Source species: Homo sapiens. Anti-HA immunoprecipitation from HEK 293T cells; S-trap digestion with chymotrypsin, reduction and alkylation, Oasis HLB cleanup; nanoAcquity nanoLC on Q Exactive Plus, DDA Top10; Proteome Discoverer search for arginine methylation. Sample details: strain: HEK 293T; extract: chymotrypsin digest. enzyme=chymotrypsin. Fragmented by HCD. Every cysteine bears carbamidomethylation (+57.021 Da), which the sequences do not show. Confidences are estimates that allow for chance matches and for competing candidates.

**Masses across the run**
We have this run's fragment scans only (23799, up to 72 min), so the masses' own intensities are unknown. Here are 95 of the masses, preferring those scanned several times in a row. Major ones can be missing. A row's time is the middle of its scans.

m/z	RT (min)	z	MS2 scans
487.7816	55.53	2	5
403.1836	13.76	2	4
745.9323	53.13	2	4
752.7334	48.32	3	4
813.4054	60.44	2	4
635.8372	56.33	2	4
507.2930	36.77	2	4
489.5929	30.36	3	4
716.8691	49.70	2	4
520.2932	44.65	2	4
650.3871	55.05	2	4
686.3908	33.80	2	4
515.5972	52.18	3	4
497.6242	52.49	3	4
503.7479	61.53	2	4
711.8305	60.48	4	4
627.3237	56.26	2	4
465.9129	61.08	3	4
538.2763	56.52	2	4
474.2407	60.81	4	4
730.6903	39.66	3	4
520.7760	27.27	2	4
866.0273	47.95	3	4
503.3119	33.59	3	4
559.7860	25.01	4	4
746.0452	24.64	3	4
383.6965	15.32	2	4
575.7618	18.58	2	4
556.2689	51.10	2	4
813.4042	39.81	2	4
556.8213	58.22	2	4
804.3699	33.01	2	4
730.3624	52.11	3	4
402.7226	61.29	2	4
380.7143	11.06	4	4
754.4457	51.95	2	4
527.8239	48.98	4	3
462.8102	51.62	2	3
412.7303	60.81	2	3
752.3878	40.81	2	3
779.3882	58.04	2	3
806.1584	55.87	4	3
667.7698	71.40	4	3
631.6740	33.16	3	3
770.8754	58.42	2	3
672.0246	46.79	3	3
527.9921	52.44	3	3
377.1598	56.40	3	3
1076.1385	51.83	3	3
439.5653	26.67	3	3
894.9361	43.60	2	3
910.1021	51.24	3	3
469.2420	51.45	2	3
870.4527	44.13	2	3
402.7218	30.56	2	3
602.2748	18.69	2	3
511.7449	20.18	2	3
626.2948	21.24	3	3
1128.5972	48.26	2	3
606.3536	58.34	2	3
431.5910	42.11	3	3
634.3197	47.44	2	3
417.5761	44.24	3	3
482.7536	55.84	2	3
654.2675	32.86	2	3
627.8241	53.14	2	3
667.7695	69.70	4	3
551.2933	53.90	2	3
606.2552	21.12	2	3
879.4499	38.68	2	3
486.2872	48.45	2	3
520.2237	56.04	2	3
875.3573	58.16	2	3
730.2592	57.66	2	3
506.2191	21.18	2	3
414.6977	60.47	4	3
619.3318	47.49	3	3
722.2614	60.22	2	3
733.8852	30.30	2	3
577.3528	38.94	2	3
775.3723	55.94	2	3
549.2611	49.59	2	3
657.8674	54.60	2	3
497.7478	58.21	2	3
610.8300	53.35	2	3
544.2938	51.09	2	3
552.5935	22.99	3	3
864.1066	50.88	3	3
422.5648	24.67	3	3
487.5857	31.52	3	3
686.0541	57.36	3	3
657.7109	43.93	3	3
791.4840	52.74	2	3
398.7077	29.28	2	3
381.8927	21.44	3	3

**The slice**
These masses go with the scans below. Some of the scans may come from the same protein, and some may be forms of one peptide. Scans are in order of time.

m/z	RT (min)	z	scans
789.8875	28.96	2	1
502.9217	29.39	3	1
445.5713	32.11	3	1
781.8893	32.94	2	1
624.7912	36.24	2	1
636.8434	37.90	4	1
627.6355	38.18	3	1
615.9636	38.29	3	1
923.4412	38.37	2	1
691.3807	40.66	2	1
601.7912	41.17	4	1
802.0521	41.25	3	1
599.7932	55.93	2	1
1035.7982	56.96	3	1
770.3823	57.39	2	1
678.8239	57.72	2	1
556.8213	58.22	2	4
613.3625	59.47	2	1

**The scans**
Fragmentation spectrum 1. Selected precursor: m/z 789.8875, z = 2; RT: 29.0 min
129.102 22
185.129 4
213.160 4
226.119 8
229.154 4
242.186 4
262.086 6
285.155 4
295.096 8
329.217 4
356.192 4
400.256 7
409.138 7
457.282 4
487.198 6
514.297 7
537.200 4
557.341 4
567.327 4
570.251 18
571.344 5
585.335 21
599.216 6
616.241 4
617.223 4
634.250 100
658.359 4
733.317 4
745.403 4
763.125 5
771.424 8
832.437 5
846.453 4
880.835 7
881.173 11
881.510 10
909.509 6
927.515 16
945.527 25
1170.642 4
Candidate peptides:
* LKSEISSTVPQGGM[Oxidation]E (high)
Ion assignments: 226.12: int(PQ), 242.19: b2, 262.09: int(GGM[Oxidation]), 295.10: y2, 329.22: b3, 409.14: y4, 487.20: int(PQGGM[Oxidation]), 537.20: y5, 570.25: y6-CH4SO, 571.34: b5, 616.24: y6-H2O, 617.22: y6-NH3, 634.25: y6, 733.32: y7, 745.40: b7, 846.45: b8, 927.52: b9-H2O, 945.53: b9, 1170.64: b11

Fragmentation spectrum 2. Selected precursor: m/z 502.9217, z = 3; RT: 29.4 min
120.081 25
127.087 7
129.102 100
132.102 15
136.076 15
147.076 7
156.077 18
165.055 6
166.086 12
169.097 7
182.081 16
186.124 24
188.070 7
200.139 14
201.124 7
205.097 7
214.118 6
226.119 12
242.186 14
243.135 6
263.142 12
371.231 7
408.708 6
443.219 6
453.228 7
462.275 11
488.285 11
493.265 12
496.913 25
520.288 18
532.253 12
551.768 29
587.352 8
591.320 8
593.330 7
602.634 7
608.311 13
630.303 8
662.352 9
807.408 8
Candidate peptides:
* DKKVDEEAEAKML picked at isotope +1 (fairly high)
Ion assignments: 132.10: y1, 226.12: b2-H2O, 263.14: y2, 462.28: y4, 496.91: p-NH3+++, 591.32: y5, 662.35: y6

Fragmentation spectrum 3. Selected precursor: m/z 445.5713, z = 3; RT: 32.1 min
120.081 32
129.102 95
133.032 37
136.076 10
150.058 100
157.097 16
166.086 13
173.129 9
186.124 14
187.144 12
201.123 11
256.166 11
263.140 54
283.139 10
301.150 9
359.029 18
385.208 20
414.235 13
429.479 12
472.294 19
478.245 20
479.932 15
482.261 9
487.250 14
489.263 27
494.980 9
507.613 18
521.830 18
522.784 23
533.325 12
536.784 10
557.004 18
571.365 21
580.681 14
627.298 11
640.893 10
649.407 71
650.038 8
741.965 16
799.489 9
Candidate peptides:
* DGKLKSQDTVLM (fairly high)
Ion assignments: 150.06: y1, 263.14: y2, 283.14: b3-H2O, 301.15: b3, 414.24: b4, 478.25: b9-H2O++, 487.25: b9++, 536.78: b10++

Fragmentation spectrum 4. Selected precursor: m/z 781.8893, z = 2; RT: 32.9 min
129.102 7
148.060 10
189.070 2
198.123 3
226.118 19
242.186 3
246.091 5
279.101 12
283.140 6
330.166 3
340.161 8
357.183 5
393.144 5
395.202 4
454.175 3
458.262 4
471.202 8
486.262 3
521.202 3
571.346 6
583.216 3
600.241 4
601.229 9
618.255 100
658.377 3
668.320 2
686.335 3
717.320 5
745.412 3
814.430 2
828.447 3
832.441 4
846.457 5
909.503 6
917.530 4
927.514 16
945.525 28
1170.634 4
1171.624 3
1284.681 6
Against scan 1, the neutral mass is about 16.00 Da lighter. The peaks in common include scan 1's b2, b5, b7, b8, b9 and b11. Shifted by that mass: scan 1's y2 to 279.10, y4 to 393.14, y5 to 521.20, y6 to 618.26, y7 to 717.32.
Candidate peptides:
* LKSEISSTVPQGGME (high)
Ion assignments: 148.06: y1, 189.07: int(GM), 198.12: int(PQ-CO), 226.12: int(PQ), 242.19: b2, 246.09: int(GGM), 279.10: y2, 283.14: int(PQG), 330.17: int(SEI), 340.16: int(PQGG), 393.14: y4, 458.26: b4, 471.20: int(PQGGM), 521.20: y5, 571.35: b5, 600.24: y6-H2O, 601.23: y6-NH3, 618.26: y6, 658.38: b6, 717.32: y7, 745.41: b7, 828.45: b8-H2O, 846.46: b8, 917.53: a9, 927.51: b9-H2O, 945.53: b9, 1170.63: b11, 1284.68: b13

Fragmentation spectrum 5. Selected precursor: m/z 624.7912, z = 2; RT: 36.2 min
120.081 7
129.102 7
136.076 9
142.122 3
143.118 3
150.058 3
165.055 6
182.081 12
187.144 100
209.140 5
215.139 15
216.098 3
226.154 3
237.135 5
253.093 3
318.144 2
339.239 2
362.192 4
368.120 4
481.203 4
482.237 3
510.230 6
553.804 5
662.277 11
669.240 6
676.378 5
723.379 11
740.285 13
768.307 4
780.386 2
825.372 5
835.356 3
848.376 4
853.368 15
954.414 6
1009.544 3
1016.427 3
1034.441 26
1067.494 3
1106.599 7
Candidate peptides:
* TIGESVHDDLY (high)
Ion assignments: 136.08: immonium Y, 182.08: y1, 187.14: a2, 209.14: int(VH-CO), 215.14: b2, 237.14: int(VH), 253.09: int(HD), 368.12: int(HDD), 481.20: int(HDDL), 662.28: y5, 848.38: y7, 954.41: b9, 1016.43: y9-H2O, 1034.44: y9, 1067.49: b10

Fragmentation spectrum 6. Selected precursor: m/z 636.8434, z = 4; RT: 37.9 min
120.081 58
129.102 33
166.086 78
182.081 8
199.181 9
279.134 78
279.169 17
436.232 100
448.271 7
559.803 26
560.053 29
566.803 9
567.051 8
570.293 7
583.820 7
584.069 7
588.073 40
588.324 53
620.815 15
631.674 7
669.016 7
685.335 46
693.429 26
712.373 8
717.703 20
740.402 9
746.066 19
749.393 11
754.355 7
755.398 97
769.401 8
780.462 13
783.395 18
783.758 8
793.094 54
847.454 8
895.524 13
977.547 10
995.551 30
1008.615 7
Candidate peptides:
* NMVVRRDPGNTEPVKAKEELIF picked at isotope +2 (fairly high)
Ion assignments: 120.08: immonium F, 166.09: y1, 279.17: y2, 436.23: b7++, 570.29: b10++, 620.82: b11++, 631.67: b17+++, 685.34: b12++, 717.70: b19+++, 755.40: b20+++, 783.40: b14++, 793.09: b21+++

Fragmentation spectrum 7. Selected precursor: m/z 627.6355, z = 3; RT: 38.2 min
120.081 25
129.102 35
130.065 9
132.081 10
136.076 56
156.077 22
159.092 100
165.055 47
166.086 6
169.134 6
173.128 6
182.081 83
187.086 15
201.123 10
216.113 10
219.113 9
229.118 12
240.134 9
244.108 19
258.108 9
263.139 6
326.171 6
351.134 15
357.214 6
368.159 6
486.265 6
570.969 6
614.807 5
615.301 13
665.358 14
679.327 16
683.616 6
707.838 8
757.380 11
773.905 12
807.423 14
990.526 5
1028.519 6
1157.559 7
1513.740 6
Candidate peptides:
* KEVEEKEVEGAEVGWY (high)
Ion assignments: 136.08: immonium Y, 159.09: immonium W, 182.08: y1, 201.12: int(EV-CO), 216.11: int(GW-CO), 229.12: int(EV), 240.13: b2-H2O, 244.11: int(GW), 258.11: int(EGA), 357.21: b3, 368.16: y2, 486.27: b4, 614.81: b11++, 615.30: b5, 679.33: b12++, 757.38: b14++, 1157.56: b10, 1513.74: b14

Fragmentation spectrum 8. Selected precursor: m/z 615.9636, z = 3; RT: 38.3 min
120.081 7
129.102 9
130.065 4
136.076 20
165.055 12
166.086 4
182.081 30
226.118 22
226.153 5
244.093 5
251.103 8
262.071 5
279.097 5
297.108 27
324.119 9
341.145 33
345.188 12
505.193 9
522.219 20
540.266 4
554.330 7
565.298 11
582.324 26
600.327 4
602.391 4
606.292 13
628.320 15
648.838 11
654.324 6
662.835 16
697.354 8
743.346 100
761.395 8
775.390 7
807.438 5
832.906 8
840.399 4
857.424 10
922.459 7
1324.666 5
Candidate peptides:
* RTSPWDPKENLPQDY (high)
Ion assignments: 136.08: immonium Y, 182.08: y1, 226.12: int(PQ), 226.15: int(PK), 244.09: int(EN), 279.10: y2-H2O, 297.11: y2, 341.15: int(PQD), 345.19: b3, 505.19: y4-NH3, 522.22: y4, 540.27: b9-H2O++, 582.32: int(PKENL), 600.33: a5, 606.29: b10++, 628.32: b5, 654.32: b11-NH3++, 662.84: b11++, 743.35: b6, 775.39: b13++, 832.91: b14++, 840.40: b7, 1324.67: b11

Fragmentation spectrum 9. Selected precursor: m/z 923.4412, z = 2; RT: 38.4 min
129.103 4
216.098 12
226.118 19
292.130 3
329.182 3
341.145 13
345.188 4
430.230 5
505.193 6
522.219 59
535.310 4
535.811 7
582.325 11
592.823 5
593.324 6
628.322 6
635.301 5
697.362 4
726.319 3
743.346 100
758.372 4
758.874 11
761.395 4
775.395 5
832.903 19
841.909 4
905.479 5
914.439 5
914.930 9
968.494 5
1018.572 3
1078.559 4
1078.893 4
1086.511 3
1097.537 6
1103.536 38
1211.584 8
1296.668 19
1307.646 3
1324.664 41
Same neutral mass as scan 8, in a different charge state and at about the same time. Recurring here: that scan's b3, b5, b6, b11, b13++, b14++ and y4.
Candidate peptides:
* RTSPWDPKENLPQDY (high)
Ion assignments: 226.12: int(PQ), 341.15: int(PQD), 345.19: b3, 505.19: y4-NH3, 522.22: y4, 582.33: int(PKENL), 628.32: b5, 635.30: y5, 726.32: b6-NH3, 743.35: b6, 775.40: b13++, 832.90: b14++, 914.44: p-H2O++, 914.93: p-NH3++, 968.49: b8, 1086.51: y9-NH3, 1097.54: b9, 1103.54: y9, 1211.58: b10, 1296.67: a11, 1307.65: b11-NH3, 1324.66: b11

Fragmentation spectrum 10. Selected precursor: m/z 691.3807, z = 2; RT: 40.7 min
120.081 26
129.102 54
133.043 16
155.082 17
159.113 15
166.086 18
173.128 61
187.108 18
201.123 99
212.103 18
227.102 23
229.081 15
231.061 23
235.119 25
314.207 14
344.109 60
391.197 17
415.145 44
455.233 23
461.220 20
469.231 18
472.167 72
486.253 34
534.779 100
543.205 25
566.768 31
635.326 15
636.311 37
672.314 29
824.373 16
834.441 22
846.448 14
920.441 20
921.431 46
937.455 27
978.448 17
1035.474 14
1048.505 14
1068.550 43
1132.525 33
Candidate peptides:
* SLLPHEQKMSVL (fairly high)
Ion assignments: 173.13: a2, 201.12: b2, 314.21: b3, 486.25: y8++, 534.78: y9++, 834.44: y7, 1068.55: y9

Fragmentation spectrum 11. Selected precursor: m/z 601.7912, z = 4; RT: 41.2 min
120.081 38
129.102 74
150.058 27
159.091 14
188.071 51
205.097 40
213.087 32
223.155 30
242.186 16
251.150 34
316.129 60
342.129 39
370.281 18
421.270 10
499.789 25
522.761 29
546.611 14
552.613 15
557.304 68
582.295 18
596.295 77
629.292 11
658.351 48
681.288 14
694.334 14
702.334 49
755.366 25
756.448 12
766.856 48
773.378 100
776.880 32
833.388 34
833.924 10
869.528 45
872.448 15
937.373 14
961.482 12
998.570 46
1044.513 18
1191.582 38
Candidate peptides:
* KQERLEEMFPDEVDTPRDVA (fairly high)
Ion assignments: 120.08: b2-H2O++, 213.09: int(PD), 342.13: int(PDE), 522.76: b8++, 557.30: y5, 596.30: b9++, 658.35: y6, 702.33: b11++, 755.37: y7-H2O, 766.86: b12++, 773.38: y7, 872.45: y8, 1044.51: b8, 1191.58: b9

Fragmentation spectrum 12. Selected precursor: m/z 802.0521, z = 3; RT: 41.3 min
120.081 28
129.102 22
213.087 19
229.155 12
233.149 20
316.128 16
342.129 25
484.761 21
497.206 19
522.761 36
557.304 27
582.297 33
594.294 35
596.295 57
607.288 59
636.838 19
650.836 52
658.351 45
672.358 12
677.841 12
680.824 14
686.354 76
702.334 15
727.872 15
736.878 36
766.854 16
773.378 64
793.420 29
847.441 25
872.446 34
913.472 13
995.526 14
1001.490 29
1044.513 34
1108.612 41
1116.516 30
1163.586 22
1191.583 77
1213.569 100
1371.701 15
Same neutral mass as scan 11, in a different charge state and at about the same time. Shared peaks include scan 11's b9, b9++, b11++, b12++, y5, y6, y7 and y8.
Candidate peptides:
* KQERLEEMFPDEVDTPRDVA (fairly high)
Ion assignments: 120.08: b2-H2O++, 213.09: int(PD), 342.13: int(PDE), 522.76: b8++, 557.30: y5, 596.30: b9++, 607.29: y11++, 658.35: y6, 680.82: y12++, 702.33: b11++, 766.85: b12++, 773.38: y7, 872.45: y8, 913.47: b7, 1001.49: y9, 1044.51: b8, 1116.52: y10, 1163.59: a9, 1191.58: b9, 1213.57: y11

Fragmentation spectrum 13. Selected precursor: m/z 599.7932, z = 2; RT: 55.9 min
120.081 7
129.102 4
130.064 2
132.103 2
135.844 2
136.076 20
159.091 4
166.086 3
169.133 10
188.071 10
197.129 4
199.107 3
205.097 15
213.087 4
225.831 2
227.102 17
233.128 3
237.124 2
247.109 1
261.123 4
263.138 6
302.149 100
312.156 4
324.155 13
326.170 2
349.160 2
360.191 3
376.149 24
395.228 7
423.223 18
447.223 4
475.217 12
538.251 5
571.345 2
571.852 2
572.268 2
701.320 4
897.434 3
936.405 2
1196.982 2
Candidate peptides:
* DPYVPEPVPW (high)
Ion assignments: 136.08: immonium Y, 159.09: immonium W, 169.13: int(VP-CO), 197.13: int(VP), 199.11: int(PE-CO), 205.10: y1, 213.09: b2, 227.10: int(PE), 233.13: int(PY-CO), 261.12: int(PY), 263.14: int(YV), 302.15: y2, 324.16: int(PEP), 326.17: int(VPE), 360.19: int(PYV), 376.15: b3, 423.22: int(VPEP), 447.22: a4, 475.22: b4, 572.27: b5, 897.43: b8

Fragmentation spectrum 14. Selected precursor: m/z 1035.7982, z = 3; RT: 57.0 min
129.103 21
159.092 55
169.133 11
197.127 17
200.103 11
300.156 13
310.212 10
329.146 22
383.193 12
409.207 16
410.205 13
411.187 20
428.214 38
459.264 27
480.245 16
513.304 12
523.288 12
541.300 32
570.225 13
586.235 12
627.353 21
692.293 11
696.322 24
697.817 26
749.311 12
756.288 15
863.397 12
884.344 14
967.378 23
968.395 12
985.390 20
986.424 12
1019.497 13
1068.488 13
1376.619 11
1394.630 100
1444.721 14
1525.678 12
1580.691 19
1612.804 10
Candidate peptides:
* QAEVIPDPMEGEQTWPTEEELSEAKDF (fairly high)
Ion assignments: 159.09: immonium W, 200.10: b2, 300.16: int(AEV), 310.21: int(VIP), 329.15: b3, 409.21: y3, 410.21: b4-H2O, 411.19: b4-NH3, 428.21: b4, 480.25: y4, 513.30: a5, 523.29: b5-H2O, 541.30: b5, 570.23: int(PDPME), 586.24: int(PTEEE), 696.32: y6, 697.82: y12++, 1376.62: y12-H2O, 1394.63: y12, 1525.68: b14, 1580.69: y13

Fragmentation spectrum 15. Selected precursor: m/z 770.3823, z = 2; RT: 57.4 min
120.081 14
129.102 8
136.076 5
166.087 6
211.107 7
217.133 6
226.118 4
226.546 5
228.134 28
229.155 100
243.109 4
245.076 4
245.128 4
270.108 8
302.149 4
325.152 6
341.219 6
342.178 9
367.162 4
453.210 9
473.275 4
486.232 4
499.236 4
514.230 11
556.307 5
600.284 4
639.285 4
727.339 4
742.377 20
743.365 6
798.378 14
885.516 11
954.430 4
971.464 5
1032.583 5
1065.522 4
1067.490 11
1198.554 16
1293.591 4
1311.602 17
Candidate peptides:
* [Gln->pyro-Glu]-QMKQIDAPGDPFPL (fairly high)
Ion assignments: 120.08: immonium F, 217.13: int(PF-CO), 226.12: int(APG), 229.16: y2, 245.13: int(PF), 270.11: int(PGD), 367.16: int(PGDP), 473.28: y4, 499.24: b4, 514.23: int(PGDPF), 727.34: b6, 742.38: y7, 798.38: b7, 1067.49: b10, 1293.59: b12-H2O, 1311.60: b12

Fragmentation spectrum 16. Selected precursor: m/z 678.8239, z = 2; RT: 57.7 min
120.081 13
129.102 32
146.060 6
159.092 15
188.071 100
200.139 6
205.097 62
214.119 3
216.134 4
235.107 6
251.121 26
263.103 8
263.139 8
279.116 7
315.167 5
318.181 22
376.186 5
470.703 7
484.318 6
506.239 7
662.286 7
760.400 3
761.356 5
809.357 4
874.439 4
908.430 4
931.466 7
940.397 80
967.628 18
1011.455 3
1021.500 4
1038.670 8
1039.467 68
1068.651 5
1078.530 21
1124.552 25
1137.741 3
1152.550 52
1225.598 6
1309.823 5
Candidate peptides:
* MFFNREDVLW (high)
Ion assignments: 120.08: immonium F, 159.09: immonium W, 205.10: y1, 251.12: a2, 279.12: b2, 318.18: y2, 470.70: b7++, 931.47: y7, 940.40: b7, 1039.47: b8, 1078.53: y8, 1124.55: a9, 1152.55: b9, 1225.60: y9

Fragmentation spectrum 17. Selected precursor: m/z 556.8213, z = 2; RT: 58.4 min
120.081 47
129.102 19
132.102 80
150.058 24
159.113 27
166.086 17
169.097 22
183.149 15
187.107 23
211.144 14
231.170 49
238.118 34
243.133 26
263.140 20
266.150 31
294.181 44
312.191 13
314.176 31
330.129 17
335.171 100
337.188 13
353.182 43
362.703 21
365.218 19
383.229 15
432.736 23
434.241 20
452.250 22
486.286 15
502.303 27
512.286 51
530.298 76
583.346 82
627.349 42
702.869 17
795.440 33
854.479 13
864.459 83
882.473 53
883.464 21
Candidate peptides:
* APITFPPASVL (high)
Ion assignments: 120.08: immonium F, 132.10: y1, 159.11: int(SV-CO), 169.10: b2, 183.15: int(PI-CO), 187.11: int(SV), 211.14: int(PI), 231.17: y2, 266.15: int(PPA), 294.18: int(PIT-H2O), 312.19: int(PIT), 353.18: int(PPAS), 365.22: b4-H2O, 383.23: b4, 452.25: int(PPASV), 502.30: a5, 512.29: b5-H2O, 530.30: b5, 583.35: y6, 627.35: b6, 795.44: b8, 854.48: a9, 864.46: b9-H2O, 882.47: b9

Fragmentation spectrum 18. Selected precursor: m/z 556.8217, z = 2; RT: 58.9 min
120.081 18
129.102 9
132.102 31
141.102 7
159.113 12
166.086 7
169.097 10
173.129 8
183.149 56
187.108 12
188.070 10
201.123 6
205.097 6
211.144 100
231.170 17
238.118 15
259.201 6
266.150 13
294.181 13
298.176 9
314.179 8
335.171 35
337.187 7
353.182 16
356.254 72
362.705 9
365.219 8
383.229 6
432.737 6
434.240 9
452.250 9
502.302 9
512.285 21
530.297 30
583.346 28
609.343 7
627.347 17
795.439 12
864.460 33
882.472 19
The same precursor as scan 17 and at about the same time. Recurring here: scan 17's b4, b5, b6, b8, b9, y1, y2 and y6.
Candidate peptides:
* APITFPPASVL (high)
Ion assignments: 120.08: immonium F, 132.10: y1, 141.10: a2, 169.10: b2, 231.17: y2, 266.15: int(PPA), 353.18: int(PPAS), 365.22: b4-H2O, 383.23: b4, 452.25: int(PPASV), 502.30: a5, 512.29: b5-H2O, 530.30: b5, 583.35: y6, 609.34: b6-H2O, 627.35: b6, 795.44: b8, 864.46: b9-H2O, 882.47: b9

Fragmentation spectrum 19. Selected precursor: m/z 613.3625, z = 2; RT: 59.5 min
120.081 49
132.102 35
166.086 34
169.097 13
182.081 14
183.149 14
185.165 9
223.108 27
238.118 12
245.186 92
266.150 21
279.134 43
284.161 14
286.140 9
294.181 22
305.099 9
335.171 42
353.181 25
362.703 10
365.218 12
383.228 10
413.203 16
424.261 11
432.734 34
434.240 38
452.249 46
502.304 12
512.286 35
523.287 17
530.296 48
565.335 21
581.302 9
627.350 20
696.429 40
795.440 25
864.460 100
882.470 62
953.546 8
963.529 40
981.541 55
Against scan 18, the neutral mass is about 113.08 Da heavier. The peaks in common include that scan's b2, b4, b5, b6, b8, b9 and y1. Moved by the same mass: scan 18's y6 to 696.43 (y7 here).
Candidate peptides:
* APITFPPASVLL (high)
Ion assignments: 120.08: immonium F, 132.10: y1, 169.10: b2, 245.19: y2, 266.15: int(PPA), 353.18: int(PPAS), 365.22: b4-H2O, 383.23: b4, 452.25: int(PPASV), 502.30: a5, 512.29: b5-H2O, 530.30: b5, 565.34: int(PPASVL), 627.35: b6, 696.43: y7, 795.44: b8, 864.46: b9-H2O, 882.47: b9, 953.55: a10, 963.53: b10-H2O, 981.54: b10

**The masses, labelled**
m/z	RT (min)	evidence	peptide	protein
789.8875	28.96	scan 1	LKSEISSTVPQGGM[Oxidation]E	TSR1
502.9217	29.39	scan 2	DKKVDEEAEAKML picked at isotope +1	TSR1
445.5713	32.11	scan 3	DGKLKSQDTVLM	TSR1
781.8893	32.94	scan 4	LKSEISSTVPQGGME	TSR1
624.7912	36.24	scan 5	TIGESVHDDLY	TSR1
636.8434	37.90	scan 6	NMVVRRDPGNTEPVKAKEELIF picked at isotope +2	TSR1
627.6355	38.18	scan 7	KEVEEKEVEGAEVGWY	TSR1
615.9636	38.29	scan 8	RTSPWDPKENLPQDY	TSR1
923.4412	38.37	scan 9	RTSPWDPKENLPQDY	TSR1
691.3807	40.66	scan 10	SLLPHEQKMSVL	TSR1
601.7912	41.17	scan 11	KQERLEEMFPDEVDTPRDVA	TSR1
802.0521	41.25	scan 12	KQERLEEMFPDEVDTPRDVA	TSR1
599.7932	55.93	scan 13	DPYVPEPVPW	TSR1
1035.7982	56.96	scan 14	QAEVIPDPMEGEQTWPTEEELSEAKDF	TSR1
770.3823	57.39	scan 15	[Gln->pyro-Glu]-QMKQIDAPGDPFPL	TSR1
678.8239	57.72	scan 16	MFFNREDVLW	TSR1
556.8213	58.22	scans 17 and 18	APITFPPASVL	TSR1
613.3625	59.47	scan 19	APITFPPASVLL	TSR1

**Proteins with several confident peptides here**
- Scans 1, 2, 3, 4, 5, 6, 7, 8, 9, 10, 11, 12, 13, 14, 15, 16, 17, 18 and 19: 15 peptides of Pre-rRNA-processing protein TSR1 homolog (TSR1, Q2NL82). These scans cover residues 298-311, 356-382, 449-472, 476-495, 510-524, 542-557, 583-616, 656-667, 716-725, 756-767 and 780-804 of its 804 residues.